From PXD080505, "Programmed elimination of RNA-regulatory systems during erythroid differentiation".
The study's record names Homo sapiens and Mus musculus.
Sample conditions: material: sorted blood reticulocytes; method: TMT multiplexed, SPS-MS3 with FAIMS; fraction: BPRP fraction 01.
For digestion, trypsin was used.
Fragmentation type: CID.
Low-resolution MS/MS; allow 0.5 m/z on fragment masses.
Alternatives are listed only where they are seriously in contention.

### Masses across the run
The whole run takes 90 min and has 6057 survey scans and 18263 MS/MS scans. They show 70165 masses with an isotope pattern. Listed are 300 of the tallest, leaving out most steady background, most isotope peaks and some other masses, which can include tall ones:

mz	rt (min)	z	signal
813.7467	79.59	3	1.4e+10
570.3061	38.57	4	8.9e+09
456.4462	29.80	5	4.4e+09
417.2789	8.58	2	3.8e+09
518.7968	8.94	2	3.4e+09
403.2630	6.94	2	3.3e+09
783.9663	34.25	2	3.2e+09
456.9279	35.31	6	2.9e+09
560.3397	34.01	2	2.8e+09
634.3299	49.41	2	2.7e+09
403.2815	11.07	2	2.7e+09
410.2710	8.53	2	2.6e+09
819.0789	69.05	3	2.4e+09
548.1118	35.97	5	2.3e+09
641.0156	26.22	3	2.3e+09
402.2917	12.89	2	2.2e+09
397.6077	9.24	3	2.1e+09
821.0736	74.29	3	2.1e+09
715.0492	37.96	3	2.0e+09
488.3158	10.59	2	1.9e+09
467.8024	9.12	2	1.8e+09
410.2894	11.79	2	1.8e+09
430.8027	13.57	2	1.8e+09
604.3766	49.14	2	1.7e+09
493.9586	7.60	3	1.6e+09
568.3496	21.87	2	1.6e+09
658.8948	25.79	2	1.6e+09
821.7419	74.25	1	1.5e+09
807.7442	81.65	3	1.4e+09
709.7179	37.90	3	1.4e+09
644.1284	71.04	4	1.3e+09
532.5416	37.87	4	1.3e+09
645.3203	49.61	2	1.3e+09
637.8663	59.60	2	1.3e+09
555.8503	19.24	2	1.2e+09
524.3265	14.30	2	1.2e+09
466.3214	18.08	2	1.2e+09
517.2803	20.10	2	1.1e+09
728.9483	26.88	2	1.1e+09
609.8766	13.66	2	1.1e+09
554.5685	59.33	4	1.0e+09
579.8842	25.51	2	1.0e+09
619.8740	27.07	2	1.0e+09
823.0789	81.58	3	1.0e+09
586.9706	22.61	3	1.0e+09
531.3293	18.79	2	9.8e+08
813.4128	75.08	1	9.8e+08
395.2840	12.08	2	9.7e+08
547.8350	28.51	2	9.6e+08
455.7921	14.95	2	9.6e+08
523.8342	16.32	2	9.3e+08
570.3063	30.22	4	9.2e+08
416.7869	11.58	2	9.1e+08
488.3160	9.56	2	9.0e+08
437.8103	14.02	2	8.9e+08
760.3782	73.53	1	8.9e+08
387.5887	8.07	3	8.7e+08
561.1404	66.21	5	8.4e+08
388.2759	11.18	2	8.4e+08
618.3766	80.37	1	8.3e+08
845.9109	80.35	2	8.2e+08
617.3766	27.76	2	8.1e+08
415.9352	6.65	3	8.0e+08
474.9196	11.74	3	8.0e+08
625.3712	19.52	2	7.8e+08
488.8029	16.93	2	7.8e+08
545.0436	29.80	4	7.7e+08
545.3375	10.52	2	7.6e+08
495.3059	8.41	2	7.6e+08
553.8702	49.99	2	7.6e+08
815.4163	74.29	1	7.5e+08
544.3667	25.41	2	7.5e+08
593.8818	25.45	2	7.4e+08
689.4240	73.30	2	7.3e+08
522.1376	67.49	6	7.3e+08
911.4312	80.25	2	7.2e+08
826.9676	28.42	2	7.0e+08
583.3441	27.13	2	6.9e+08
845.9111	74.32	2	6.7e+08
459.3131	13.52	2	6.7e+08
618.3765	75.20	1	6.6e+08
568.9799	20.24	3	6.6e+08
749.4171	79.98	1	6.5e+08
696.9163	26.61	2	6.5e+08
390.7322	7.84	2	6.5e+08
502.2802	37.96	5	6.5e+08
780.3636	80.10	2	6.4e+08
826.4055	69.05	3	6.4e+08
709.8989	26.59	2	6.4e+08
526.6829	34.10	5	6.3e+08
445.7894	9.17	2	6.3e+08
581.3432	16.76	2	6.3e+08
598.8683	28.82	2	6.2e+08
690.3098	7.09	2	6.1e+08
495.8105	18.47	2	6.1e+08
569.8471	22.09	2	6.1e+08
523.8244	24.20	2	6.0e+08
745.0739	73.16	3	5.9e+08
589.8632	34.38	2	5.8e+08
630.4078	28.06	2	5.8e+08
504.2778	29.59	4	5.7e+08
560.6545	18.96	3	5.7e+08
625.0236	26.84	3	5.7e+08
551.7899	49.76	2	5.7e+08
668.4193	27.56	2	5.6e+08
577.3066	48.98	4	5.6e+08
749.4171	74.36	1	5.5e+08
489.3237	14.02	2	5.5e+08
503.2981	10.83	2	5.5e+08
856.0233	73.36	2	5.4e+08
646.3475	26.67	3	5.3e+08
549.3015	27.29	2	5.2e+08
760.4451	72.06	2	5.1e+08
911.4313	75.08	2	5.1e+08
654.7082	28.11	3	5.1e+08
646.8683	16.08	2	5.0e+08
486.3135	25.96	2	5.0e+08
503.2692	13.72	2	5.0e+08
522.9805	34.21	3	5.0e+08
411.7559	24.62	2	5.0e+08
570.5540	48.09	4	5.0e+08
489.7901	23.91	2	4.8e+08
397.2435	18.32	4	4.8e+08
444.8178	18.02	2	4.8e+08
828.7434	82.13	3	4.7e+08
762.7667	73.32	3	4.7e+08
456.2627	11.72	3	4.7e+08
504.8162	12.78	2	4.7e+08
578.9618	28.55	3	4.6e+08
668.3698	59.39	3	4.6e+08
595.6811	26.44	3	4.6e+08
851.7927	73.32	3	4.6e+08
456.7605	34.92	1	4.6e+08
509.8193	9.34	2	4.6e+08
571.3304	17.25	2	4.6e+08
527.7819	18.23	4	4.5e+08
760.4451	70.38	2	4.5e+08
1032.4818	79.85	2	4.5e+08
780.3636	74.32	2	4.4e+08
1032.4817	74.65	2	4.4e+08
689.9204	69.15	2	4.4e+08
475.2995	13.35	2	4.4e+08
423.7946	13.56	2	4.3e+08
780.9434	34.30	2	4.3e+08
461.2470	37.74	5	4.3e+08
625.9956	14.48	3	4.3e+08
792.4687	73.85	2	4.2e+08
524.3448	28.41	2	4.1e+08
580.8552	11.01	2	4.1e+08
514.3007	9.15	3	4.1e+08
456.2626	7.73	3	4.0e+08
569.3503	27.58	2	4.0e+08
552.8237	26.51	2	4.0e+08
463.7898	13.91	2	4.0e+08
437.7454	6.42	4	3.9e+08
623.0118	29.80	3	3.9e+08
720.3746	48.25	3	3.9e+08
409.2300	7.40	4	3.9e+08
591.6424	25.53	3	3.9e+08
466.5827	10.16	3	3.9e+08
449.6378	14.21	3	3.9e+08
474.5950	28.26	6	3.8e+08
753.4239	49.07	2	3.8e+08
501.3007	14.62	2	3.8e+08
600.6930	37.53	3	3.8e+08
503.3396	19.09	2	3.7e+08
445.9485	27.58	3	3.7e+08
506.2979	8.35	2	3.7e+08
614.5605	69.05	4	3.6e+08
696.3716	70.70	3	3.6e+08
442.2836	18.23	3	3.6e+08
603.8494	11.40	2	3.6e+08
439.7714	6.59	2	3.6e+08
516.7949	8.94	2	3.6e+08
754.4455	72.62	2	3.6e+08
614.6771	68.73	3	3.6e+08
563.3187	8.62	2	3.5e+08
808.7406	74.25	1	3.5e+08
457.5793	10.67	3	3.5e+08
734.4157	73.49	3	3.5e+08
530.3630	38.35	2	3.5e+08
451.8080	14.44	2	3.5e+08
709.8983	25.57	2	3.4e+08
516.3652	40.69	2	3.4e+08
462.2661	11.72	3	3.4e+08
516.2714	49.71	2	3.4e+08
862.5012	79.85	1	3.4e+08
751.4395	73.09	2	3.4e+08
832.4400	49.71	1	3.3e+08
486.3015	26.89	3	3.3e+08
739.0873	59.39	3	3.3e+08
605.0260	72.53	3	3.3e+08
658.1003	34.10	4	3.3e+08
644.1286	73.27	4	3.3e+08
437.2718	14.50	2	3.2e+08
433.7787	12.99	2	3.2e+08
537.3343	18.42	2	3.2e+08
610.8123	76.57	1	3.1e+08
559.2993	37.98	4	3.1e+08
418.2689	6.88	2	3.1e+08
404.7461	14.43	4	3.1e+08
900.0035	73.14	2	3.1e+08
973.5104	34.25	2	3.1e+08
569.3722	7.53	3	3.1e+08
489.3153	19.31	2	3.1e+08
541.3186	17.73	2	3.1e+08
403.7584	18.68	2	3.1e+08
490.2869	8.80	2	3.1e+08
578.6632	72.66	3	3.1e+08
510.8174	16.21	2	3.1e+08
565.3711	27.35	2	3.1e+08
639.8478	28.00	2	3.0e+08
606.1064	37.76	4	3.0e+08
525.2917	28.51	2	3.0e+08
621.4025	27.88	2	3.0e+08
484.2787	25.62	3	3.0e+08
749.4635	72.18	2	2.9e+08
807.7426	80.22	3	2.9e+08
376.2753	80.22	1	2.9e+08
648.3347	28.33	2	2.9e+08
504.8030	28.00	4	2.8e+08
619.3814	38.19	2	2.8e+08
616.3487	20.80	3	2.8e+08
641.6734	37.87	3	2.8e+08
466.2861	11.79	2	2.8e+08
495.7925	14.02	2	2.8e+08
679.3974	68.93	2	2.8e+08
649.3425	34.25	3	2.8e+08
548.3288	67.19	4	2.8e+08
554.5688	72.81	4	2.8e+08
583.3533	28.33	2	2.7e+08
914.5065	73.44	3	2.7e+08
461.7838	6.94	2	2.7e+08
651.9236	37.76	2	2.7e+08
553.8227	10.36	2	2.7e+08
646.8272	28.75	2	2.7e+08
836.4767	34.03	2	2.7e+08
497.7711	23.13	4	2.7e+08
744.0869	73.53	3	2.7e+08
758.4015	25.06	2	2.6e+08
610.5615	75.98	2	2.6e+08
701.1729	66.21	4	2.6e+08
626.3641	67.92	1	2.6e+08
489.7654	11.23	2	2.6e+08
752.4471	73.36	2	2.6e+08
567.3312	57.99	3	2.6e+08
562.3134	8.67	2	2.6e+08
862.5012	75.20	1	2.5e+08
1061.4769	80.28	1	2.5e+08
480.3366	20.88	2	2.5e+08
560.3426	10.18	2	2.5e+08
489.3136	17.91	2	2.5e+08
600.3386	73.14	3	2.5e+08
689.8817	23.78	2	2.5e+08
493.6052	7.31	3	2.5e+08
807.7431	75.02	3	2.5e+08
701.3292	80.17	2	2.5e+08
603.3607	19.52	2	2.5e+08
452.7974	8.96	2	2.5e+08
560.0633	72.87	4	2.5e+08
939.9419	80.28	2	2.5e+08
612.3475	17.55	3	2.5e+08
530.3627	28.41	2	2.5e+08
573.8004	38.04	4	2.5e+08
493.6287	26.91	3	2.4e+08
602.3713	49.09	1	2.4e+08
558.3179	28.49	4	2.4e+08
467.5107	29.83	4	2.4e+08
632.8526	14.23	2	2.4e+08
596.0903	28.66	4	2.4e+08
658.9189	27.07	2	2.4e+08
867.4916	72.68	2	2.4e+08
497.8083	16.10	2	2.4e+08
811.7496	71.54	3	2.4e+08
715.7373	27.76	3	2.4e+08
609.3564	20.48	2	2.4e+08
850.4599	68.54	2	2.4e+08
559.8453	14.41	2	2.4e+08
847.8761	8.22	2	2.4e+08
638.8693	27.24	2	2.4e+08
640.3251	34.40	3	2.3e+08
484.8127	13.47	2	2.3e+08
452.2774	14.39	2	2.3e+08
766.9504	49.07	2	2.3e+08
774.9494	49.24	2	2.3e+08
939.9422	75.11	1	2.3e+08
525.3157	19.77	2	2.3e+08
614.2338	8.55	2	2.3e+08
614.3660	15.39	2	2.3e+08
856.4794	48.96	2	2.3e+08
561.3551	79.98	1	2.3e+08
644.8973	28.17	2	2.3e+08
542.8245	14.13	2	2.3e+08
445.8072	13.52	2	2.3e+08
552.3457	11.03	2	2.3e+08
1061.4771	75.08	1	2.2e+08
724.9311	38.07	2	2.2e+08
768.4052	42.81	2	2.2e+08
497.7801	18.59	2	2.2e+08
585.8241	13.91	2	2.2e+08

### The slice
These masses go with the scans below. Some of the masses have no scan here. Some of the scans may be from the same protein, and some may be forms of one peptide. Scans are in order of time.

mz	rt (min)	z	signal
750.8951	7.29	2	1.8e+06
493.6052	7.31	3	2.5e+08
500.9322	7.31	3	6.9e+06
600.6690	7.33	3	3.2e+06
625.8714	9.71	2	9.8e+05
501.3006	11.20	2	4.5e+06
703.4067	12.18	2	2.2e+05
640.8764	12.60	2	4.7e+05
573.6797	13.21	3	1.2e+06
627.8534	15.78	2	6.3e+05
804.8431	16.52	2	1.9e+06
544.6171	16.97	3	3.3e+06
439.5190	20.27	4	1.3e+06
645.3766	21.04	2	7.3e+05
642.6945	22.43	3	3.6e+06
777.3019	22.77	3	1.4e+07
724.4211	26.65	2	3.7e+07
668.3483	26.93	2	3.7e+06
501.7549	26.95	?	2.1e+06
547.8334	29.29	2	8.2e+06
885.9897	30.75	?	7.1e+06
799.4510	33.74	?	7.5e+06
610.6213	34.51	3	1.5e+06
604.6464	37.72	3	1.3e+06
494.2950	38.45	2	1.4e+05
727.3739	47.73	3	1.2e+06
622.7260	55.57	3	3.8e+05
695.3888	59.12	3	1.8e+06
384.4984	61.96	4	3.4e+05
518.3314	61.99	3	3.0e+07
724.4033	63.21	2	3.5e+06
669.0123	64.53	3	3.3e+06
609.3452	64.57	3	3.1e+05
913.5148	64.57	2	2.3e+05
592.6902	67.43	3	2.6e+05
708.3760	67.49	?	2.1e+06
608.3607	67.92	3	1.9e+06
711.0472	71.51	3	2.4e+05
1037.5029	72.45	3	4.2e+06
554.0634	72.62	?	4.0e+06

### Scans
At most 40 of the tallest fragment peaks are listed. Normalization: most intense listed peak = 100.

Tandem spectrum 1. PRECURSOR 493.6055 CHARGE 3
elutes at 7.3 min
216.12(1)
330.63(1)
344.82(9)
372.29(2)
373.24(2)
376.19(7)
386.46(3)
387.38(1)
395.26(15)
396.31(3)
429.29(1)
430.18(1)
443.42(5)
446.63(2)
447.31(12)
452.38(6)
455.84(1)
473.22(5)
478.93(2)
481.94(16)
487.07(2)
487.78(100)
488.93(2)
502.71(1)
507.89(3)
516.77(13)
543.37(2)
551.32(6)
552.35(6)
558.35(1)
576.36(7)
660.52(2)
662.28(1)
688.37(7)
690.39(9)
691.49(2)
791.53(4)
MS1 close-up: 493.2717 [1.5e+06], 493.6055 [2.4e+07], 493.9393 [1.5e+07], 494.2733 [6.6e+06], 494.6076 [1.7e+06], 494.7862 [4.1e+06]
Likeliest peptide: (tmt)-GTYHTNEAK(tmt) (very high)
Fragment assignments:
| m/z | ion |
|---|---|
| 344.82 | b4++ |
| 376.19 | y1 |
| 395.26 | b5++ |
| 443.42 | b6-H2O++ |
| 447.31 | y2 |
| 452.38 | b6++ |
| 487.78 | prec-H2O+++ |
| 507.89 | b7-H2O++ |
| 516.77 | b7++ |
| 551.32 | b3 |
| 552.35 | b8++ |
| 576.36 | y3 |
| 688.37 | b4 |
| 690.39 | y4 |
| 691.49 | y4 isotope |
| 791.53 | y5 |

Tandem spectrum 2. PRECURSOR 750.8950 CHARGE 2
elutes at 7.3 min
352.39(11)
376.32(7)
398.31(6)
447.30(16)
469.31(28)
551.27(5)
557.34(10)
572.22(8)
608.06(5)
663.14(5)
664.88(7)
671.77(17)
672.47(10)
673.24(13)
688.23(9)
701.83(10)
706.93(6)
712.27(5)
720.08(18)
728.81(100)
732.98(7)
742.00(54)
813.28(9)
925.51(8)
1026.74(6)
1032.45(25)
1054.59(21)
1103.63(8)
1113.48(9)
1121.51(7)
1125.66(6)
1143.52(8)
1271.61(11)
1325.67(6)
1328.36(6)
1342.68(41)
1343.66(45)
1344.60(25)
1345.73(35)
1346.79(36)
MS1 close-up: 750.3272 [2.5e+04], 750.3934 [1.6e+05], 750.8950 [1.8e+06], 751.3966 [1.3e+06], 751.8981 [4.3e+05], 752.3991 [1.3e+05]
Relative to scan 1, the neutral mass is about 21.98 Da heavier. The peaks in common include that scan's b3, b4, y1 and y2. Moved by the same mass: scan 1's y4 to 712.27, y5 to 813.28.
Likeliest peptide: (tmt)-GTYHTNEAK(tmt) with a sodium ion in place of a proton (+21.982 Da) (unlocalised) (high)
Fragment assignments:
| m/z | ion |
|---|---|
| 376.32 | y1 |
| 398.31 | y5-H2O++ |
| 447.30 | y2 |
| 551.27 | b3 |
| 557.34 | y7++ |
| 608.06 | y8++ |
| 688.23 | b4 |
| 712.27 | y4 |
| 742.00 | prec-H2O++ |
| 813.28 | y5 |
| 1054.59 | b7 |
| 1113.48 | y7 |
| 1125.66 | b8 |

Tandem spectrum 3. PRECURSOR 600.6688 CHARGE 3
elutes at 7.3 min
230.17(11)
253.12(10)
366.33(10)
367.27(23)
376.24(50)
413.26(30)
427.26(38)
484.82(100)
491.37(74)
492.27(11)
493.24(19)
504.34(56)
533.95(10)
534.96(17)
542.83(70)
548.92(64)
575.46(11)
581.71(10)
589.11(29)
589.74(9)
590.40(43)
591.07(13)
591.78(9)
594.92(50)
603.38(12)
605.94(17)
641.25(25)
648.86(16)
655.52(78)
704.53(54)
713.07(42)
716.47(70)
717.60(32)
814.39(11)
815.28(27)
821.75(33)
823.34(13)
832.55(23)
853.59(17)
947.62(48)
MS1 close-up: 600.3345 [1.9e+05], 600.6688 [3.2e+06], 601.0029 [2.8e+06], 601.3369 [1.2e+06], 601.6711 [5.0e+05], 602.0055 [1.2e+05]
Likeliest peptide: (tmt)-HHVLHDQNVDK(tmt) (very high)
Fragment assignments:
| m/z | ion |
|---|---|
| 366.33 | b7+++ |
| 367.27 | b1 |
| 376.24 | y1 |
| 427.26 | b5++ |
| 484.82 | b6++ |
| 491.37 | y2 |
| 492.27 | y2 isotope |
| 504.34 | b2 |
| 533.95 | y7-H2O++ |
| 542.83 | y7++ |
| 548.92 | b7++ |
| 575.46 | a3 |
| 590.40 | y3 |
| 594.92 | prec-H2O+++ |
| 603.38 | b3 |
| 605.94 | b8++ |
| 648.86 | y9++ |
| 655.52 | b9++ |
| 704.53 | y4 |
| 713.07 | b10++ |
| 716.47 | b4 |
| 832.55 | y5 |
| 853.59 | b5 |
| 947.62 | y6 |

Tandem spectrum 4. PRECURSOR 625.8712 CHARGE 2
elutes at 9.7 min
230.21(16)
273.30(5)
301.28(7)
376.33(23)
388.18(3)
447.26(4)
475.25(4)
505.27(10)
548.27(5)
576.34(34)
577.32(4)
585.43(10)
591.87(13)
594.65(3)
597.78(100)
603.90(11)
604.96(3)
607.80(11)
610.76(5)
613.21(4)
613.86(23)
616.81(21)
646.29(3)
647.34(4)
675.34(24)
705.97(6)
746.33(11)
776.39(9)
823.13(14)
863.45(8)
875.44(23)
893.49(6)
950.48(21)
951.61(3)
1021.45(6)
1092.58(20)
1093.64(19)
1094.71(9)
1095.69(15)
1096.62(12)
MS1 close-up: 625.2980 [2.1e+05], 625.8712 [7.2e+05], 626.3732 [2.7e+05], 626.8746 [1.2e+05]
Likeliest peptide: (tmt)-ASSTVAEK(tmt) (very high)
Fragment assignments:
| m/z | ion |
|---|---|
| 273.30 | a1 |
| 301.28 | b1 |
| 376.33 | y1 |
| 388.18 | b2 |
| 447.26 | a3 |
| 475.25 | b3 |
| 505.27 | y2 |
| 548.27 | a4 |
| 576.34 | y3 |
| 577.32 | y3 isotope |
| 616.81 | prec-H2O++ |
| 647.34 | a5 |
| 675.34 | y4 or b5 |
| 746.33 | b6 |
| 776.39 | y5 |
| 863.45 | y6 |
| 875.44 | b7 |
| 950.48 | y7 |
| 951.61 | y7 isotope |

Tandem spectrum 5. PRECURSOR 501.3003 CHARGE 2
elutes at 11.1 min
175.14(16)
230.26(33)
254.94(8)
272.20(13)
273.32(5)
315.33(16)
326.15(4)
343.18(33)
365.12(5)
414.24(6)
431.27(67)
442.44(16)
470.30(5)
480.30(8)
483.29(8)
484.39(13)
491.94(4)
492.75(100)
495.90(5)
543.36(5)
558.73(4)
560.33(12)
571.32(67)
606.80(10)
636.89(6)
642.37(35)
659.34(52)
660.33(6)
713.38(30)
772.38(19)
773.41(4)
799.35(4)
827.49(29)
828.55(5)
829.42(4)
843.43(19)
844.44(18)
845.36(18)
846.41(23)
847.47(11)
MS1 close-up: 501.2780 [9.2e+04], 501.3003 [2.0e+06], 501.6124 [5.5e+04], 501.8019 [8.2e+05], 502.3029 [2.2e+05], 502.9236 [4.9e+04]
Likeliest peptide: (tmt)-IVEAANR (very high)
Fragment assignments:
| m/z | ion |
|---|---|
| 175.14 | y1 |
| 315.33 | a1 |
| 343.18 | b1 |
| 431.27 | y4 |
| 442.44 | b2 |
| 492.75 | prec-H2O++ |
| 543.36 | a3 |
| 560.33 | y5 |
| 571.32 | b3 |
| 642.37 | b4 |
| 659.34 | y6 |
| 660.33 | y6 isotope |
| 713.38 | b5 |
| 827.49 | b6 |
| 828.55 | b6 isotope |

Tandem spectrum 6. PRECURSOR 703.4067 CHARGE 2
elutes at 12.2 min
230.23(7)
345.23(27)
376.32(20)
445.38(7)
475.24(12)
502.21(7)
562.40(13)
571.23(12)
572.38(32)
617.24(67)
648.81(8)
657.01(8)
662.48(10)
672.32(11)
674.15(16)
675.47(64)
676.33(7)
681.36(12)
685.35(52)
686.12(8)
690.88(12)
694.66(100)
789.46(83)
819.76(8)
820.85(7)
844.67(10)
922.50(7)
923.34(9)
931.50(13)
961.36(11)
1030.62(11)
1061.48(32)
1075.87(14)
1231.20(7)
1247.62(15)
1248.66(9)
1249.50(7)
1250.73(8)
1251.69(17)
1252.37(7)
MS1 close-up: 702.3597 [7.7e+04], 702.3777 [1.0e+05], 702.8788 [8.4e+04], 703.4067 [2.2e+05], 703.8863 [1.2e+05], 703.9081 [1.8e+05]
Likeliest peptide: (tmt)-TNGDVQSVK(tmt) (very high)
Fragment assignments:
| m/z | ion |
|---|---|
| 376.32 | y1 |
| 445.38 | b2 |
| 475.24 | y2 |
| 502.21 | b3 |
| 562.40 | y3 |
| 617.24 | b4 |
| 672.32 | y4-H2O |
| 694.66 | prec-H2O++ |
| 789.46 | y5 |
| 844.67 | b6 |
| 931.50 | b7 |
| 961.36 | y7 |
| 1030.62 | b8 |
| 1075.87 | y8 |

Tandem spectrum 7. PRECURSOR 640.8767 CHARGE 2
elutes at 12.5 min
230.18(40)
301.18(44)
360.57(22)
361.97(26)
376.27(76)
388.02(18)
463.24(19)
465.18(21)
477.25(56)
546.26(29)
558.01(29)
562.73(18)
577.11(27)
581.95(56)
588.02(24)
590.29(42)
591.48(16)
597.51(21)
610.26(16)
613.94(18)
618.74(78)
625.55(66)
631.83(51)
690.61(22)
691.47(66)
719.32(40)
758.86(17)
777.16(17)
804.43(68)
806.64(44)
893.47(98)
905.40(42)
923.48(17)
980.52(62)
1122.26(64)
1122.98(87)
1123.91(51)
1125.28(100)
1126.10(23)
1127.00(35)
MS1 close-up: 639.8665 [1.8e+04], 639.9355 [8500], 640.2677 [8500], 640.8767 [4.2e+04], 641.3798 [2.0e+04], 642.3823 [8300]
Likeliest peptide: (tmt)-ASSSEITK(tmt) (very high)
Fragment assignments:
| m/z | ion |
|---|---|
| 301.18 | b1 |
| 376.27 | y1 |
| 477.25 | y2 |
| 590.29 | y3 |
| 591.48 | y3 isotope |
| 631.83 | prec-H2O++ |
| 691.47 | b5 |
| 719.32 | y4 |
| 804.43 | b6 |
| 806.64 | y5 |
| 893.47 | y6 |
| 905.40 | b7 |
| 980.52 | y7 |

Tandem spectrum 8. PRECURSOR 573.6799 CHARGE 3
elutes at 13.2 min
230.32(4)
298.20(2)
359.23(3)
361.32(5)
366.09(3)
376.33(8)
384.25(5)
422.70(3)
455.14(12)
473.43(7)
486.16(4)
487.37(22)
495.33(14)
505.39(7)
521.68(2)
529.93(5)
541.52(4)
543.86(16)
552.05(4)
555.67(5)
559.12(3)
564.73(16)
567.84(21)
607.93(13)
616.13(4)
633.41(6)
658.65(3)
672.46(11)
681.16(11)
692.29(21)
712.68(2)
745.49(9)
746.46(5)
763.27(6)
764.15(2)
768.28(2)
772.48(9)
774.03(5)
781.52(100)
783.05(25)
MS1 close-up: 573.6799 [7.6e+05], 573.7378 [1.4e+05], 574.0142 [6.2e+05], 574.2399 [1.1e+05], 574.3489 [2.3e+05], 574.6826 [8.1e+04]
Likeliest peptide: (tmt)-EK(tmt)QELQEK(tmt) (very high)
Fragment assignments:
| m/z | ion |
|---|---|
| 376.33 | y1 |
| 487.37 | b4++ or y2-H2O |
| 505.39 | y2 |
| 543.86 | b5++ |
| 567.84 | prec-H2O+++ |
| 607.93 | b6++ |
| 633.41 | y3 |
| 681.16 | y7++ |

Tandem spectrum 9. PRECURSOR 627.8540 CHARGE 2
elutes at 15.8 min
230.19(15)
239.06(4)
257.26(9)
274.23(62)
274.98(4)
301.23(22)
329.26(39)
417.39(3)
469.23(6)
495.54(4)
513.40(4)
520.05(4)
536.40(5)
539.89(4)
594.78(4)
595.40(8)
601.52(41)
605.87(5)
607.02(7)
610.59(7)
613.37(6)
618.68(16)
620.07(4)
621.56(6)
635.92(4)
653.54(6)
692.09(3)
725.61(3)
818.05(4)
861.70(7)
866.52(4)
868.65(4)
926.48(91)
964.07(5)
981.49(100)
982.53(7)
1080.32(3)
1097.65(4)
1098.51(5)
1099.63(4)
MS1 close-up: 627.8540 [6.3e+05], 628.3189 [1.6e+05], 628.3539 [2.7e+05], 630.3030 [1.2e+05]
Likeliest peptide: (tmt)-VPSPQGADVR (high)
Fragment assignments:
| m/z | ion |
|---|---|
| 257.26 | y2-NH3 |
| 274.23 | y2 |
| 301.23 | a1 |
| 329.26 | b1 |
| 513.40 | b3 |
| 618.68 | prec-H2O++ |
| 866.52 | b7 |
| 926.48 | y9 |
| 981.49 | b8 |
| 982.53 | b8 isotope |

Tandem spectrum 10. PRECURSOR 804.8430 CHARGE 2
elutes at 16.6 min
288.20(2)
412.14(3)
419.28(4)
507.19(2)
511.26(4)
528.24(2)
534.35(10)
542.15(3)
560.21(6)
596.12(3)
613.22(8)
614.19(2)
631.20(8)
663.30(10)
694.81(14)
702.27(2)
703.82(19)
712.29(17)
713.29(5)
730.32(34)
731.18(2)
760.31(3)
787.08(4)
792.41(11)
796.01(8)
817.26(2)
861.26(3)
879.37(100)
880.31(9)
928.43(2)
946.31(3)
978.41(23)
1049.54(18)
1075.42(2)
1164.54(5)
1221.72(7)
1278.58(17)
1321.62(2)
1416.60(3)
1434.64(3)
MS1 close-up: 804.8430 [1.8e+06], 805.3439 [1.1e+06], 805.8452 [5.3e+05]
Likeliest peptide: SDQGGDAVSEEDMLR (very high)
Fragment assignments:
| m/z | ion |
|---|---|
| 288.20 | y2 |
| 419.28 | y3 |
| 534.35 | y4 |
| 542.15 | b6-H2O |
| 560.21 | b6 |
| 613.22 | b7-H2O |
| 631.20 | b7 |
| 663.30 | y5 |
| 694.81 | y13-H2O++ |
| 702.27 | a8 |
| 703.82 | y13++ |
| 712.29 | b8-H2O |
| 730.32 | b8 |
| 731.18 | b8 isotope |
| 792.41 | y6 |
| 796.01 | prec-H2O++ |
| 817.26 | b9 |
| 861.26 | y7-H2O |
| 879.37 | y7 |
| 880.31 | y7 isotope |
| 928.43 | b10-H2O |
| 946.31 | b10 |
| 978.41 | y8 |
| 1049.54 | y9 |
| 1075.42 | b11 |
| 1164.54 | y10 |
| 1278.58 | y12 |
| 1321.62 | b13 |
| 1416.60 | b14-H2O |
| 1434.64 | b14 |

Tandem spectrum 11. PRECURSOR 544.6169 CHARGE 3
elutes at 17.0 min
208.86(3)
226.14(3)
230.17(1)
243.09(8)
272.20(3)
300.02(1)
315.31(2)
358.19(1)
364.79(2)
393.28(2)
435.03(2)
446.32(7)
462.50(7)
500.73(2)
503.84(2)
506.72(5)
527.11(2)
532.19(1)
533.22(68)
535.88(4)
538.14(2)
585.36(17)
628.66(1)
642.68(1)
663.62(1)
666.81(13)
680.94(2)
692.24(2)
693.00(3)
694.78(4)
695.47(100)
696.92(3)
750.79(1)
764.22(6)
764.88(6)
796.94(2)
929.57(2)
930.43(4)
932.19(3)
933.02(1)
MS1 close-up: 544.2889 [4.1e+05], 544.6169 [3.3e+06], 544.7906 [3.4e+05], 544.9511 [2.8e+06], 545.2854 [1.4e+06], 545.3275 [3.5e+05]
Likeliest peptide: NQGYYDYVK(tmt)PR (very high)
Fragment assignments:
| m/z | ion |
|---|---|
| 226.14 | b2-NH3 |
| 243.09 | b2 |
| 315.31 | y3++ |
| 503.84 | y6++ |
| 506.72 | y10+++ |
| 585.36 | y7++ |
| 666.81 | y8++ |
| 680.94 | b9++ |
| 695.47 | y9++ |

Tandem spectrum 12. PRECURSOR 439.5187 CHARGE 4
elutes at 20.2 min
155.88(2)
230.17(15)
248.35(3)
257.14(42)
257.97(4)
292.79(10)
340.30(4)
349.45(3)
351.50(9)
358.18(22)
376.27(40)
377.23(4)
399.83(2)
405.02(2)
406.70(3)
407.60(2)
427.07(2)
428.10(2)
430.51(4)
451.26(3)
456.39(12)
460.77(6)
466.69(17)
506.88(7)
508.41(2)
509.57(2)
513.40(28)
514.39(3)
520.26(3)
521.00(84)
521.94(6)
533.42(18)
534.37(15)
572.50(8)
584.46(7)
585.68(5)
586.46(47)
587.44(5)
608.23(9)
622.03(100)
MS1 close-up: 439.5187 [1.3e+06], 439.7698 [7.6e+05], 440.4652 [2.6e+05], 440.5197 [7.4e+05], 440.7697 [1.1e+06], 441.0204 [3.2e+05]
Likeliest peptide: (tmt)-GGK(tmt)PLEMAHK(tmt) (very high)
Fragment assignments:
| m/z | ion |
|---|---|
| 257.14 | y2++ |
| 292.79 | y3++ |
| 351.50 | b3++ |
| 358.18 | y4++ or y1-H2O |
| 376.27 | y1 |
| 377.23 | y1 isotope |
| 456.39 | b5++ |
| 513.40 | y2 |
| 514.39 | y2 isotope |
| 521.00 | b6++ |
| 584.46 | y3 |
| 586.46 | b7++ |
| 622.03 | b8++ |

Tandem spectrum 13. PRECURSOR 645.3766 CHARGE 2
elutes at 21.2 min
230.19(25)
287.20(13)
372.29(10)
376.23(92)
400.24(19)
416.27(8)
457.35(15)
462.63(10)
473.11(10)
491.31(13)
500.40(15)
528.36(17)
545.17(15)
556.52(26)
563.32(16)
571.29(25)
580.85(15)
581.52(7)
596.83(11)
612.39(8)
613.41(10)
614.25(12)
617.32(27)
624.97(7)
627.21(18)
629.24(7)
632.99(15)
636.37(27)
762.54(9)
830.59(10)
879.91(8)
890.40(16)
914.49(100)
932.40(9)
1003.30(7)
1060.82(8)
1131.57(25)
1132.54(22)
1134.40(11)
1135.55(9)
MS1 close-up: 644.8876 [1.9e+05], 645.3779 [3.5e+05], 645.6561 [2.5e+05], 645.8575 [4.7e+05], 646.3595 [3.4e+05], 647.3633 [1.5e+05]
Likeliest peptide: (tmt)-GLGADGVDK(tmt) (very high)
Fragment assignments:
| m/z | ion |
|---|---|
| 287.20 | b1 |
| 372.29 | a2 |
| 376.23 | y1 |
| 400.24 | b2 |
| 457.35 | b3 |
| 491.31 | y2 |
| 528.36 | b4 |
| 629.24 | y4-H2O |
| 636.37 | prec-H2O++ |
| 762.54 | y5 |
| 890.40 | y7 |
| 914.49 | b8 |

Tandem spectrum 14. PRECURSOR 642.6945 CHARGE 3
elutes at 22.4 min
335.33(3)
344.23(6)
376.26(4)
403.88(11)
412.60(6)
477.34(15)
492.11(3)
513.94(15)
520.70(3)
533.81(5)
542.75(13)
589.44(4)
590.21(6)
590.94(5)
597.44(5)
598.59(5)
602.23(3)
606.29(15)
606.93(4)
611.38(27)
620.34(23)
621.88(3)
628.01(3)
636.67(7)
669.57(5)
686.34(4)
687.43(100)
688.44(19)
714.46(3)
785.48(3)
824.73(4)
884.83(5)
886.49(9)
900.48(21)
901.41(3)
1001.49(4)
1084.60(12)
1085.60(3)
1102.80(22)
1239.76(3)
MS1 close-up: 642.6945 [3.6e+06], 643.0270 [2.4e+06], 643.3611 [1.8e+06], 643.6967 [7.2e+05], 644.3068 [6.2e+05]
Likeliest peptide: (tmt)-EINQADTTHPLTK(tmt) (very high)
Fragment assignments:
| m/z | ion |
|---|---|
| 344.23 | y4++ |
| 376.26 | y1 |
| 477.34 | y2 |
| 513.94 | y7++ |
| 542.75 | b8-H2O++ |
| 606.93 | y9++ |
| 611.38 | b9-H2O++ |
| 620.34 | b9++ |
| 687.43 | y4 |
| 688.44 | y4 isotope |
| 714.46 | b4 |
| 785.48 | b5 |
| 900.48 | b6 |
| 901.41 | b6 isotope |
| 1001.49 | b7 |
| 1084.60 | b8-H2O |
| 1085.60 | b8-H2O isotope |
| 1239.76 | b9 |

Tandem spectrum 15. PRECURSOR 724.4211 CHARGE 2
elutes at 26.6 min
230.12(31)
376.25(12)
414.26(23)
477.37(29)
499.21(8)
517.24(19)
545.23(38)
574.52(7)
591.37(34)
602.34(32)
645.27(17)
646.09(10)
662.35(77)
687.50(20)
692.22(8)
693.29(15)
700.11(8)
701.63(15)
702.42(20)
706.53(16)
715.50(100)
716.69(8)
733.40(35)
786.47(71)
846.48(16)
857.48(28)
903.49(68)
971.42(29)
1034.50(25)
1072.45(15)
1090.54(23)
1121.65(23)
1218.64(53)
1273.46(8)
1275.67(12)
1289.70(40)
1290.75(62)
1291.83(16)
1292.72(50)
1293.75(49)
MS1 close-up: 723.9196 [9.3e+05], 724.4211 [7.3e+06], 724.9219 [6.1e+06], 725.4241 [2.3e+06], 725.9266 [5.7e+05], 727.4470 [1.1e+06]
Likeliest peptide: (tmt)-PSMGLAANTK(tmt) (very high)
Fragment assignments:
| m/z | ion |
|---|---|
| 376.25 | y1 |
| 414.26 | b2 |
| 477.37 | y2 |
| 517.24 | a3 |
| 545.23 | b3 |
| 591.37 | y3 |
| 602.34 | b4 |
| 662.35 | y4 |
| 733.40 | y5 |
| 786.47 | b6 |
| 846.48 | y6 |
| 857.48 | b7 |
| 903.49 | y7 |
| 971.42 | b8 |
| 1034.50 | y8 |
| 1072.45 | b9 |
| 1121.65 | y9 |

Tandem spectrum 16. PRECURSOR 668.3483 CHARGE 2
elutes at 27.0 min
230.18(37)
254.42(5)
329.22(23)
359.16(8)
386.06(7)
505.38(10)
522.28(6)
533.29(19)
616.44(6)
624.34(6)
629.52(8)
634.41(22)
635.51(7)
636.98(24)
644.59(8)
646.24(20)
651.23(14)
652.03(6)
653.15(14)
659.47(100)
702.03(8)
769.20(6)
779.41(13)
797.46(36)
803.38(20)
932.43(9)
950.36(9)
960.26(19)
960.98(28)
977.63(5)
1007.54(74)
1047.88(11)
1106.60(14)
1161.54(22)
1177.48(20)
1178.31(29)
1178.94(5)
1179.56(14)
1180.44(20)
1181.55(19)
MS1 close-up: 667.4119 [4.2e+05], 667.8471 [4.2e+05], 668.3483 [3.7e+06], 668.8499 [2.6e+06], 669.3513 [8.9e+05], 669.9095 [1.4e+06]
Likeliest peptide: (tmt)-VGFTYYSNR (very high)
Fragment assignments:
| m/z | ion |
|---|---|
| 329.22 | b1 |
| 359.16 | y3-NH3 |
| 505.38 | a3 |
| 522.28 | y4-NH3 |
| 533.29 | b3 |
| 616.44 | b4-H2O |
| 634.41 | b4 |
| 635.51 | b4 isotope |
| 659.47 | prec-H2O++ |
| 779.41 | b5-H2O |
| 797.46 | b5 |
| 803.38 | y6 |
| 932.43 | y7-H2O |
| 950.36 | y7 |
| 1007.54 | y8 |
| 1161.54 | b8 |

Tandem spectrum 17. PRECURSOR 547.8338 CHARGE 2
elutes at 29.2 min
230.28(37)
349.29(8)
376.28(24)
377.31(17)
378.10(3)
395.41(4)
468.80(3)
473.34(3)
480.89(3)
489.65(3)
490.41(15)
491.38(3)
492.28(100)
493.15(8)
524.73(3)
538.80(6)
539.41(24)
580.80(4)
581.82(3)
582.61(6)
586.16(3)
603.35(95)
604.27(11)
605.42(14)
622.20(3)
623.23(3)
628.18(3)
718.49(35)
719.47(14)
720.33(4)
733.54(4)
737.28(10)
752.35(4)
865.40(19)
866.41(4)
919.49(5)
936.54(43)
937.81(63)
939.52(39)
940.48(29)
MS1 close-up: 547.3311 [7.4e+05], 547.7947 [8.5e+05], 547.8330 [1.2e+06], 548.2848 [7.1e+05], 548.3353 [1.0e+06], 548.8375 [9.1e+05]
Likeliest peptide: (tmt)-FLLLGM(ox)R (low) or (tmt)-M(ox)LLFLGR (very low)
The evidence is split between these peptides.
Fragment assignments, taking the likeliest candidate:
| m/z | ion |
|---|---|
| 349.29 | a1 |
| 377.31 | b1 |
| 473.34 | b2-NH3 |
| 490.41 | b2 |
| 491.38 | b2 isotope |
| 492.28 | y4 |
| 493.15 | y4 isotope |
| 603.35 | b3 |
| 604.27 | b3 isotope |
| 605.42 | y5 |
| 718.49 | y6 |
| 719.47 | y6 isotope |

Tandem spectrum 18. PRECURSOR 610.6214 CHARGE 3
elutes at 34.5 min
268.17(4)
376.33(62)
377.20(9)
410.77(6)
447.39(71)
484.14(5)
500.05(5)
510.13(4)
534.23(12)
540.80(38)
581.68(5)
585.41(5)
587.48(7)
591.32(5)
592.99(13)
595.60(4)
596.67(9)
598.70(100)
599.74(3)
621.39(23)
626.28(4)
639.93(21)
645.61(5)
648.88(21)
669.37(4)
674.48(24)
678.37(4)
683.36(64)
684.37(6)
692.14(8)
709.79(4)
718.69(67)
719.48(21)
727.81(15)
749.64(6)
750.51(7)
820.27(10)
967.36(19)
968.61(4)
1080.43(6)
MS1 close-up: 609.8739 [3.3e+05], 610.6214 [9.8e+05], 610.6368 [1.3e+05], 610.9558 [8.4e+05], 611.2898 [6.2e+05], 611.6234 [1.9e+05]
Likeliest peptide: QWC(cam)NC(cam)AFLESSAK(tmt) (very high)
Fragment assignments:
| m/z | ion |
|---|---|
| 376.33 | y1 |
| 377.20 | y1 isotope |
| 410.77 | b6++ |
| 447.39 | y2 |
| 484.14 | b7++ |
| 534.23 | y3 |
| 540.80 | b8++ |
| 596.67 | b9-H2O++ or b9-NH3++ |
| 621.39 | y4 |
| 639.93 | b10-H2O++ |
| 648.88 | b10++ |
| 669.37 | y10-H2O++ |
| 678.37 | y10++ |
| 683.36 | b11-H2O++ |
| 718.69 | b12-H2O++ |
| 727.81 | b12++ |
| 750.51 | y5 |
| 820.27 | b6 |
| 967.36 | b7 |
| 1080.43 | b8 |

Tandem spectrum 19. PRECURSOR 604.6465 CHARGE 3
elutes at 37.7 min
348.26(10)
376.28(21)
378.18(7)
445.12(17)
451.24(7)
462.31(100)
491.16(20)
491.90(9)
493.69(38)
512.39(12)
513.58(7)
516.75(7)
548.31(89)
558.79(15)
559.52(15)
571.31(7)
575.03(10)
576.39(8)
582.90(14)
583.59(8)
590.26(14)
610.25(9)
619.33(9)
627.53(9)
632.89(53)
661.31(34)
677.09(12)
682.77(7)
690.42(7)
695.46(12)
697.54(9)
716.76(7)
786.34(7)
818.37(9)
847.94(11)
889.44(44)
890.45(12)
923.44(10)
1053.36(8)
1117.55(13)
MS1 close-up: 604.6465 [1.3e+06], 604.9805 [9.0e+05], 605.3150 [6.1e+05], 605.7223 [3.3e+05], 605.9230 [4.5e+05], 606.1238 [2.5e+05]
Likeliest peptide: (tmt)-VGTSDEAPMFGDK(tmt) (very high)
Fragment assignments:
| m/z | ion |
|---|---|
| 348.26 | y4++ |
| 376.28 | y1 |
| 445.12 | b7++ |
| 462.31 | y6++ |
| 491.16 | y2 |
| 493.69 | b8++ |
| 548.31 | y3 |
| 559.52 | b9++ |
| 632.89 | b10++ |
| 661.31 | b11++ |
| 695.46 | y4 |
| 818.37 | b6 |
| 889.44 | b7 |
| 890.45 | b7 isotope |
| 923.44 | y6 |
| 1117.55 | b9 |

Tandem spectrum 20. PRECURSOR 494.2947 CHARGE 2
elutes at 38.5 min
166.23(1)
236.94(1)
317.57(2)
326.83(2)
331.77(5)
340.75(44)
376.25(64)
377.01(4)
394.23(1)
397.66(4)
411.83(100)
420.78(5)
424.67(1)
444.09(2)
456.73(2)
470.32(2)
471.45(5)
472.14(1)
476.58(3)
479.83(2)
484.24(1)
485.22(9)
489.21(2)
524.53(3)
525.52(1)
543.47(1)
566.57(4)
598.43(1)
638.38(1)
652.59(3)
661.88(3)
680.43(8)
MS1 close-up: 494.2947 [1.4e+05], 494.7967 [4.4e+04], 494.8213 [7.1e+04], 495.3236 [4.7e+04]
Likeliest peptide: no reliable match

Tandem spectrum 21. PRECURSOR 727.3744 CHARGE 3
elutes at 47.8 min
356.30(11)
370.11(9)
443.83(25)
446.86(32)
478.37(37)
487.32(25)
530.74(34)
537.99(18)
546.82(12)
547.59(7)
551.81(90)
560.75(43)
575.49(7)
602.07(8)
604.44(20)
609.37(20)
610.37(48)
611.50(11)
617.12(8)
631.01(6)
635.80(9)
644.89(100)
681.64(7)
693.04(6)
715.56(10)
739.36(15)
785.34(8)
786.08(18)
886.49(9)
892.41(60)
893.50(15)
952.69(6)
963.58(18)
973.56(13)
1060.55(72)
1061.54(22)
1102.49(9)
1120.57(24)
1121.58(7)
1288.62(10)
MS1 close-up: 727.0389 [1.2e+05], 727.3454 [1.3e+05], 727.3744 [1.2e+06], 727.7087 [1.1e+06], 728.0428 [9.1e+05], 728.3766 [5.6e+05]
Likeliest peptide: (tmt)-DQEHFSFPAPANPPLQR (very high)
Fragment assignments:
| m/z | ion |
|---|---|
| 370.11 | b4++ |
| 443.83 | b5++ |
| 446.86 | y8++ |
| 487.32 | b6++ |
| 530.74 | y10++ |
| 560.75 | b7++ |
| 604.44 | y11++ |
| 609.37 | b8++ |
| 610.37 | y5 |
| 611.50 | y5 isotope |
| 635.80 | b9-H2O++ |
| 644.89 | b9++ |
| 739.36 | b4 |
| 786.08 | b12++ |
| 886.49 | b5 |
| 892.41 | y8 |
| 893.50 | y8 isotope |
| 963.58 | y9 |
| 973.56 | b6 |
| 1060.55 | y10 |
| 1061.54 | y10 isotope |
| 1102.49 | b7-H2O |
| 1120.57 | b7 |
| 1121.58 | b7 isotope |
| 1288.62 | b9 |

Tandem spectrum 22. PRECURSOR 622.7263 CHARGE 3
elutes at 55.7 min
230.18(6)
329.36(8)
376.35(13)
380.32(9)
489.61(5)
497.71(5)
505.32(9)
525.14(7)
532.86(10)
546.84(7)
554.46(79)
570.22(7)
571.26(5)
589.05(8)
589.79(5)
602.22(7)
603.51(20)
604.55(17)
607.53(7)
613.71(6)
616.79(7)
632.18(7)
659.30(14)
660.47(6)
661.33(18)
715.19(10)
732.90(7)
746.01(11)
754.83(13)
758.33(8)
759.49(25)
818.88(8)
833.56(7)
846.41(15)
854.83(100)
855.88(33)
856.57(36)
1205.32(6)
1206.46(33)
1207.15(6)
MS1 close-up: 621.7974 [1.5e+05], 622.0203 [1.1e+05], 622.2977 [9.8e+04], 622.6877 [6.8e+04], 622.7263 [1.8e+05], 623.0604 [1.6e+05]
Likeliest peptide: no reliable match

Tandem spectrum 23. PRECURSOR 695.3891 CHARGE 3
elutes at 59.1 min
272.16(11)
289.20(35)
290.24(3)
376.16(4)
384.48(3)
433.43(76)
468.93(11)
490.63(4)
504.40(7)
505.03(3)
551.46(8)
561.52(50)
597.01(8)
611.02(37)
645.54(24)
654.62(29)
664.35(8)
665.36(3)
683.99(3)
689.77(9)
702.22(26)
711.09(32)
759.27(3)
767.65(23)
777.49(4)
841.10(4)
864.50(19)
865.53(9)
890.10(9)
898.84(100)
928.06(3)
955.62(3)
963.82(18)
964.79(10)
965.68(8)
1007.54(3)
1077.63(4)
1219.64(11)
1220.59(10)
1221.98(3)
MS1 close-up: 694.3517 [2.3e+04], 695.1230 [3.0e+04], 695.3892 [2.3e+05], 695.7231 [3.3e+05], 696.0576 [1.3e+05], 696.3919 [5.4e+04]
Likeliest peptide: (tmt)-K(tmt)YDAANVSLIFDNR (very high)
Fragment assignments:
| m/z | ion |
|---|---|
| 272.16 | y2-NH3 |
| 289.20 | y2 |
| 468.93 | b4++ |
| 504.40 | b5++ |
| 551.46 | y4 |
| 561.52 | b6++ |
| 611.02 | b7++ |
| 645.54 | b8-H2O++ |
| 654.62 | b8++ |
| 664.35 | y5 |
| 665.36 | y5 isotope |
| 689.77 | prec-H2O+++ |
| 702.22 | b9-H2O++ |
| 711.09 | b9++ |
| 767.65 | b10++ |
| 777.49 | y6 |
| 841.10 | b11++ |
| 864.50 | y7 |
| 898.84 | b12++ |
| 955.62 | b13++ |
| 1007.54 | b5 |
| 1077.63 | y9 |
| 1219.64 | y11 |
| 1220.59 | y11 isotope |

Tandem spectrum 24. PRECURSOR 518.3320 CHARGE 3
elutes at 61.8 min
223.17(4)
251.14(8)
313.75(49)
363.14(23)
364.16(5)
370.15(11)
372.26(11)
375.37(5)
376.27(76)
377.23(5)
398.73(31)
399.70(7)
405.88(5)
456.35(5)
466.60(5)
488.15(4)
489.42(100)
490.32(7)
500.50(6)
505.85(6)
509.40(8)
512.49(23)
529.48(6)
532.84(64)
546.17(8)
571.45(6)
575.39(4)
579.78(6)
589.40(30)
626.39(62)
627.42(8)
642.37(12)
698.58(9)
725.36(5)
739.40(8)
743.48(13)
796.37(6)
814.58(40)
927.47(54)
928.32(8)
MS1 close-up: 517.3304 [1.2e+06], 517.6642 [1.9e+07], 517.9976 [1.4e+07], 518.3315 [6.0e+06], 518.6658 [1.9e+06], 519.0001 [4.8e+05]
Likeliest peptide: (tmt)-ELGITALHIK(tmt) (very high)
Fragment assignments:
| m/z | ion |
|---|---|
| 313.75 | y3++ |
| 363.14 | b5-H2O++ |
| 370.15 | y4++ |
| 372.26 | b5++ |
| 376.27 | y1 |
| 377.23 | y1 isotope |
| 398.73 | b6-H2O++ |
| 405.88 | y5++ |
| 456.35 | y6++ |
| 489.42 | y2 |
| 490.32 | y2 isotope |
| 512.49 | prec-H2O+++ |
| 529.48 | b3 |
| 532.84 | b8++ |
| 589.40 | b9++ |
| 626.39 | y3 |
| 627.42 | y3 isotope |
| 642.37 | b4 |
| 725.36 | b5-H2O |
| 739.40 | y4 |
| 743.48 | b5 |
| 796.37 | b6-H2O |
| 814.58 | b6 |
| 927.47 | b7 |
| 928.32 | b7 isotope |

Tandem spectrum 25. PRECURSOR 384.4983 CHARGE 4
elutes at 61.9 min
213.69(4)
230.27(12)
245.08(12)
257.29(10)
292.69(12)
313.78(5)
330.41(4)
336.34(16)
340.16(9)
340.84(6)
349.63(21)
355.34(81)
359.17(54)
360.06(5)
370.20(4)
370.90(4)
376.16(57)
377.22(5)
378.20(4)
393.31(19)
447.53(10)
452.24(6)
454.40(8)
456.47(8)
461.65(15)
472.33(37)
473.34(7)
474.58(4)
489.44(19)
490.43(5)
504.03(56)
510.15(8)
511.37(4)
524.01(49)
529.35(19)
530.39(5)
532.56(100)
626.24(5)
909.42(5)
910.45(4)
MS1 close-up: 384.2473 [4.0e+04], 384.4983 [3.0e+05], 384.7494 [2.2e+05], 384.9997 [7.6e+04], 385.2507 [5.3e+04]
Against scan 24, the neutral mass is about 18.01 Da lighter. Recurring here: that scan's b3, y1, y2, y3, y3++ and y4++. Shifted by that mass, divided by the ion's charge: scan 24's b7 to 909.42, b8++ to 524.01, y6++ to 447.53.
Likeliest peptide: (tmt)-ELGIT(-h2o)ALHIK(tmt) (high)
Fragment assignments:
| m/z | ion |
|---|---|
| 245.08 | y2++ |
| 313.78 | y3++ |
| 336.34 | y7+++ |
| 355.34 | y8+++ |
| 359.17 | b1 |
| 360.06 | b1 isotope |
| 370.20 | y4++ |
| 376.16 | y1 |
| 377.22 | y1 isotope |
| 393.31 | y9+++ |
| 447.53 | y6++ |
| 454.40 | b2-H2O |
| 472.33 | b2 |
| 473.34 | b2 isotope |
| 489.44 | y2 |
| 490.43 | y2 isotope |
| 504.03 | y7++ |
| 524.01 | b8++ |
| 529.35 | b3 |
| 530.39 | b3 isotope |
| 532.56 | y8++ |
| 626.24 | y3 |
| 909.42 | b7 |

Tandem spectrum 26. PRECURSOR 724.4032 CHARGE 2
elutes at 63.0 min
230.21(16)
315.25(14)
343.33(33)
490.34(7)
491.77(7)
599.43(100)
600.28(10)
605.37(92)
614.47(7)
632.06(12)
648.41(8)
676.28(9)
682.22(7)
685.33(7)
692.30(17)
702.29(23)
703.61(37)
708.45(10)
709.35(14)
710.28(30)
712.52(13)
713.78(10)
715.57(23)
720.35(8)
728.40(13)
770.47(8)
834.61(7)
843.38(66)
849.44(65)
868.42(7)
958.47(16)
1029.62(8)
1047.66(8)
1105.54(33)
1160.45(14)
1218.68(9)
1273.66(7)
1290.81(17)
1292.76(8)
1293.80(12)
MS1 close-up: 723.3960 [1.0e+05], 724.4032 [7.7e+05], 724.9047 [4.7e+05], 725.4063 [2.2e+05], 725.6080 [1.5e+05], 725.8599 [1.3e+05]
Likeliest peptide: (tmt)-IFDDEPTIIR (very high)
Fragment assignments:
| m/z | ion |
|---|---|
| 315.25 | a1 |
| 343.33 | b1 |
| 490.34 | b2 |
| 599.43 | y5 |
| 600.28 | y5 isotope |
| 605.37 | b3 |
| 692.30 | a4 |
| 702.29 | b4-H2O |
| 715.57 | prec-H2O++ |
| 720.35 | b4 |
| 728.40 | y6 |
| 843.38 | y7 |
| 849.44 | b5 |
| 958.47 | y8 |
| 1029.62 | b7-H2O |
| 1047.66 | b7 |
| 1105.54 | y9 |
| 1160.45 | b8 |
| 1273.66 | b9 |

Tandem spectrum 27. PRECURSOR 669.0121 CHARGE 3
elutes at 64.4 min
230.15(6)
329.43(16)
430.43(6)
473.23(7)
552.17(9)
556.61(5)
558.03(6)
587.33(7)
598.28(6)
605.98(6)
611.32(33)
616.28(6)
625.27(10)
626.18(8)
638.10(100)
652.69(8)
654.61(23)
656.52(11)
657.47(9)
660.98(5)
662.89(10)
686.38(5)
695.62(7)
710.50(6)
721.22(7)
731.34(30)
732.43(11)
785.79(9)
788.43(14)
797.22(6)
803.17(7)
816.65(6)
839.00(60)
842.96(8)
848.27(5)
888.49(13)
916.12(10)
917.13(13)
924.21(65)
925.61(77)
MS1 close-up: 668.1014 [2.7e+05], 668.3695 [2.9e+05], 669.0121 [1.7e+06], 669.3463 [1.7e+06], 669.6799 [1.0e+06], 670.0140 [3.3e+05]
Likeliest peptide: unidentified

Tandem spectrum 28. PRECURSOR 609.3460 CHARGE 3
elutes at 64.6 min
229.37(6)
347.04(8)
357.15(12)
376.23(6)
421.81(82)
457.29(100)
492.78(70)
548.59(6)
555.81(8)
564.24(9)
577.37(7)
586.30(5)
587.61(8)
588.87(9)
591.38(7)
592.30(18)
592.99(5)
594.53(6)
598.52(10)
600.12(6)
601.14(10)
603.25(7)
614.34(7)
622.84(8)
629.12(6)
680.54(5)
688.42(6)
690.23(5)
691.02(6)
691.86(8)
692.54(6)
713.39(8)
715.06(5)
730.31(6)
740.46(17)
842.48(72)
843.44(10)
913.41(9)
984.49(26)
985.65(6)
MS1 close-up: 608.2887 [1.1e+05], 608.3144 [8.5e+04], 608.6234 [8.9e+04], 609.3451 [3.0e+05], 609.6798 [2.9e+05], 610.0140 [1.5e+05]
Likeliest peptide: (tmt)-TVLAVEAAPGELVGDR (high)
Fragment assignments:
| m/z | ion |
|---|---|
| 347.04 | y3 |
| 357.15 | b5++ |
| 421.81 | y8++ |
| 457.29 | y9++ |
| 492.78 | y10++ or b8++ |
| 586.30 | a4 |
| 614.34 | b4 |
| 688.42 | y6 |
| 691.02 | b12++ |
| 713.39 | b5 |
| 740.46 | b13++ |
| 842.48 | b6 |
| 843.44 | b6 isotope |
| 913.41 | y9 or b7 |
| 984.49 | y10 or b8 |

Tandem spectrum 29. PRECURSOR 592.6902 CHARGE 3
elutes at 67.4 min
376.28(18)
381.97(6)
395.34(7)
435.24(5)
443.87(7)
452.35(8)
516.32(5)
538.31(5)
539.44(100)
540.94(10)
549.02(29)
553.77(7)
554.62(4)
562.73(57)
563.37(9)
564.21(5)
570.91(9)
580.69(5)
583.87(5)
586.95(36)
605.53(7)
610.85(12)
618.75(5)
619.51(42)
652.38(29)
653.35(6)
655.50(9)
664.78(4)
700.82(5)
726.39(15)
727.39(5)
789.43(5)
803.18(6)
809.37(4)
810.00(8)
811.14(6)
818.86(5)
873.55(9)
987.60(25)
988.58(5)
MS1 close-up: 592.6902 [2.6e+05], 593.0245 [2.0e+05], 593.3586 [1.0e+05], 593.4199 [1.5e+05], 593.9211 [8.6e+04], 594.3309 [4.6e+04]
Likeliest peptide: (tmt)-LGAALAFNHIYK(tmt) (very high)
Fragment assignments:
| m/z | ion |
|---|---|
| 376.28 | y1 |
| 395.34 | y4++ |
| 452.35 | y5++ |
| 539.44 | y2 |
| 562.73 | b9++ |
| 586.95 | prec-H2O+++ |
| 610.85 | b10-NH3++ or b10-H2O++ |
| 619.51 | b10++ |
| 652.38 | y3 |
| 655.50 | b5 |
| 700.82 | b11++ |
| 726.39 | b6 |
| 727.39 | b6 isotope |
| 789.43 | y4 |
| 873.55 | b7 |
| 987.60 | b8 |
| 988.58 | b8 isotope |

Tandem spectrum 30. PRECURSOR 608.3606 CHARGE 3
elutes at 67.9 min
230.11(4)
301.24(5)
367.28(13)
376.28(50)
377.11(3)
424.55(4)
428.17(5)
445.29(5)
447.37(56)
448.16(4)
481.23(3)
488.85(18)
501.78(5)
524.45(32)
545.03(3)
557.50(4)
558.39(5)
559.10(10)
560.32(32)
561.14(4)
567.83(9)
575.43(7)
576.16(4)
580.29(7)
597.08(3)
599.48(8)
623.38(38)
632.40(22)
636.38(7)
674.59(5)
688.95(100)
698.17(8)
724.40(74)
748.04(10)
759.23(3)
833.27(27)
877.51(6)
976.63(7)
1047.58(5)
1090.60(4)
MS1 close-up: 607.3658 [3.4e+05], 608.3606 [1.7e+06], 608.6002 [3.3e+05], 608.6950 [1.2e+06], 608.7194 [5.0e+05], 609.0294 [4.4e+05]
Likeliest peptide: (tmt)-SLGNYLVASEIAK(tmt) (very high)
Fragment assignments:
| m/z | ion |
|---|---|
| 376.28 | y1 |
| 377.11 | y1 isotope |
| 424.55 | y6++ |
| 447.37 | y2 |
| 488.85 | b7++ |
| 524.45 | b8++ |
| 559.10 | b9-H2O++ |
| 560.32 | y3 |
| 561.14 | y3 isotope |
| 567.83 | b9++ |
| 623.38 | b10-H2O++ |
| 632.40 | b10++ |
| 688.95 | b11++ |
| 724.40 | b12++ |
| 877.51 | b6 |
| 976.63 | b7 |
| 1047.58 | b8 |

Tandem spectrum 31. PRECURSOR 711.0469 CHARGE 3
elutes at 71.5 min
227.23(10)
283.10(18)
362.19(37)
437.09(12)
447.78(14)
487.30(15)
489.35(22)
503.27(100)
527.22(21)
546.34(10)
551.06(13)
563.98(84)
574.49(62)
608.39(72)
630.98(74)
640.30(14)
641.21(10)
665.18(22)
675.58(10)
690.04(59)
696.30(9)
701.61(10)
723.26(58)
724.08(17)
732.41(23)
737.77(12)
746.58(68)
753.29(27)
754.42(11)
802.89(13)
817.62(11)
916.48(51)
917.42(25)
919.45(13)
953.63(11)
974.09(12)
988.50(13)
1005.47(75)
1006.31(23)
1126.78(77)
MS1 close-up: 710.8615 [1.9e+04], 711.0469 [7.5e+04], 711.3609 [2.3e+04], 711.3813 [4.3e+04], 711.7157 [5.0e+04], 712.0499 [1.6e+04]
Likeliest peptide: (tmt)-LHQDPGQPLYILWNAH (very high)
Fragment assignments:
| m/z | ion |
|---|---|
| 227.23 | y2 |
| 362.19 | b4++ |
| 503.27 | b7++ |
| 527.22 | y4 |
| 563.98 | y9++ |
| 608.39 | b3 or b9++ |
| 640.30 | y5 |
| 690.04 | b10++ |
| 723.26 | b4 |
| 724.08 | b4 isotope |
| 746.58 | b11++ |
| 753.29 | y6 or y13-H2O++ |
| 802.89 | b12++ |
| 817.62 | y14-H2O++ |
| 916.48 | y7 |
| 917.42 | y7 isotope |
| 988.50 | b15++ or b7-NH3 |
| 1005.47 | b7 |
| 1006.31 | b7 isotope |
| 1126.78 | y9 |

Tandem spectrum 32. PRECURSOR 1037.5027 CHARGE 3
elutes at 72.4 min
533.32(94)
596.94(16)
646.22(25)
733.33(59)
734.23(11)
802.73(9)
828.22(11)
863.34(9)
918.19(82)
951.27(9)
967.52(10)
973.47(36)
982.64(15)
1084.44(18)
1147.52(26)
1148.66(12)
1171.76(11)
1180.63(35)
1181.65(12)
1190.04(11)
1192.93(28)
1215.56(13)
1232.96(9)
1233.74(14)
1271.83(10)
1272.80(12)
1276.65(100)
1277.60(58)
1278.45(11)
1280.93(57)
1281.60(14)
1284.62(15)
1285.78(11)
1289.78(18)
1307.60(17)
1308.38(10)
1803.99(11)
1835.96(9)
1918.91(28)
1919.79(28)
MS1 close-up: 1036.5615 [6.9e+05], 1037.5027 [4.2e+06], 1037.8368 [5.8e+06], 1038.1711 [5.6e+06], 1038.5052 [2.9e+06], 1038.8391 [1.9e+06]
Likeliest peptide: (tmt)-AQFTDAGNLEPETSLDPQSFSLPTC(cam)R (high)
Fragment assignments:
| m/z | ion |
|---|---|
| 533.32 | y4 |
| 596.94 | y10++ |
| 646.22 | y5 |
| 733.33 | y6 |
| 734.23 | y6 isotope |
| 802.73 | b13++ |
| 863.34 | b6 |
| 918.19 | y16++ |
| 967.52 | y8 |
| 973.47 | y17-H2O++ |
| 982.64 | y17++ |
| 1147.52 | b9 |
| 1148.66 | b9 isotope |
| 1180.63 | b20-H2O++ |
| 1190.04 | b20++ |
| 1232.96 | b21++ |
| 1276.65 | b10 |
| 1277.60 | b10 isotope |
| 1280.93 | b22-H2O++ |
| 1289.78 | b22++ |
| 1307.60 | y11 |
| 1803.99 | b15 |
| 1918.91 | b16 |
| 1919.79 | b16 isotope |

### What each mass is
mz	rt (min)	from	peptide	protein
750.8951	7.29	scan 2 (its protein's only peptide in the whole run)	(tmt)-GTYHTNEAK(tmt) with a sodium ion in place of a proton (+21.982 Da) (unlocalised)	Gypc (or a close relative) (rests on one peptide)
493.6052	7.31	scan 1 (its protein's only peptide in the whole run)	(tmt)-GTYHTNEAK(tmt)	Gypc (or a close relative) (rests on one peptide)
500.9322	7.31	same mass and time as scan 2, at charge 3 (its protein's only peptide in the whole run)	(tmt)-GTYHTNEAK(tmt) with a sodium ion in place of a proton (+21.982 Da) (unlocalised)	Gypc (or a close relative) (rests on one peptide)
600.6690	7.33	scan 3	(tmt)-HHVLHDQNVDK(tmt)	Ogdh
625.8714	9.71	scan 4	(tmt)-ASSTVAEK(tmt)	Kif11
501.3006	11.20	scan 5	(tmt)-IVEAANR	Ndufaf2
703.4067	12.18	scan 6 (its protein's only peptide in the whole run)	(tmt)-TNGDVQSVK(tmt)	Dennd4c (rests on one peptide)
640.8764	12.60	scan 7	(tmt)-ASSSEITK(tmt)	Kif11
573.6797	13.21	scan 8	(tmt)-EK(tmt)QELQEK(tmt)	Myo18a
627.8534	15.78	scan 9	(tmt)-VPSPQGADVR	Ulk1
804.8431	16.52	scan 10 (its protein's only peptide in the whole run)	SDQGGDAVSEEDMLR	Atxn3 (rests on one peptide)
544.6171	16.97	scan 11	NQGYYDYVK(tmt)PR	Ogdh
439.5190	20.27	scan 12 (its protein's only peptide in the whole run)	(tmt)-GGK(tmt)PLEMAHK(tmt)	Atp7b (rests on one peptide)
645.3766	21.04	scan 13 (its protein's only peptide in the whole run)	(tmt)-GLGADGVDK(tmt)	Znf622 (rests on one peptide)
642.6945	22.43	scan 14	(tmt)-EINQADTTHPLTK(tmt)	Xpo7
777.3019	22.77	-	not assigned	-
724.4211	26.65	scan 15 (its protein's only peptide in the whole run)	(tmt)-PSMGLAANTK(tmt)	Slc16a1 (rests on one peptide)
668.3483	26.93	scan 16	(tmt)-VGFTYYSNR	Rock1
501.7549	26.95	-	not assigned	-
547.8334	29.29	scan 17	(tmt)-FLLLGM(ox)R (only a guess)	-
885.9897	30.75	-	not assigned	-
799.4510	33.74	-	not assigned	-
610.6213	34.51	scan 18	QWC(cam)NC(cam)AFLESSAK(tmt)	Rap1a
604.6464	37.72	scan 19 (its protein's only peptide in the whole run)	(tmt)-VGTSDEAPMFGDK(tmt)	Fkbp5 (rests on one peptide)
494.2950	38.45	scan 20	not assigned	-
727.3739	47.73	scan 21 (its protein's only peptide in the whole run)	(tmt)-DQEHFSFPAPANPPLQR	Araf (rests on one peptide)
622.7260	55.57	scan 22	not assigned	-
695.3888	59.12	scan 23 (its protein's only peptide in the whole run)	(tmt)-K(tmt)YDAANVSLIFDNR	Kics2 (rests on one peptide)
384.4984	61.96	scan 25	(tmt)-ELGIT(-h2o)ALHIK(tmt)	Rps14
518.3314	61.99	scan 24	(tmt)-ELGITALHIK(tmt)	Rps14
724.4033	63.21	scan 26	(tmt)-IFDDEPTIIR	Cmpk2
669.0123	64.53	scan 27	not assigned	-
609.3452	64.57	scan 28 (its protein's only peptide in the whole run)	(tmt)-TVLAVEAAPGELVGDR	Tbc1d2b (rests on one peptide)
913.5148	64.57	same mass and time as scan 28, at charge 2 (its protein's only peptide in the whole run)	(tmt)-TVLAVEAAPGELVGDR	Tbc1d2b (rests on one peptide)
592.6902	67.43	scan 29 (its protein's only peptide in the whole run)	(tmt)-LGAALAFNHIYK(tmt)	Prkdc (rests on one peptide)
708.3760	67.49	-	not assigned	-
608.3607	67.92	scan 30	(tmt)-SLGNYLVASEIAK(tmt)	Cmpk2
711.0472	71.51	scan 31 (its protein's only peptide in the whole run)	(tmt)-LHQDPGQPLYILWNAH	Dennd4a (rests on one peptide)
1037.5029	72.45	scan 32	(tmt)-AQFTDAGNLEPETSLDPQSFSLPTC(cam)R	Zw10
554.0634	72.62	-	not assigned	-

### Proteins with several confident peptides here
- Scans 3 and 11: 2 peptides of 2-oxoglutarate dehydrogenase complex component E1 (Ogdh, Q60597). These scans cover residues 687-697 and 962-972 of its 1023 residues.
- Scans 4 and 7: 2 peptides of Kinesin-like protein KIF11 (Kif11, Q6P9P6). These scans cover residues 659-666 and 856-863 of its 1052 residues.
- Scans 26 and 30: 2 peptides of UMP-CMP kinase 2, mitochondrial (Cmpk2, Q3U5Q7). These scans cover residues 294-303 and 308-320 of its 447 residues.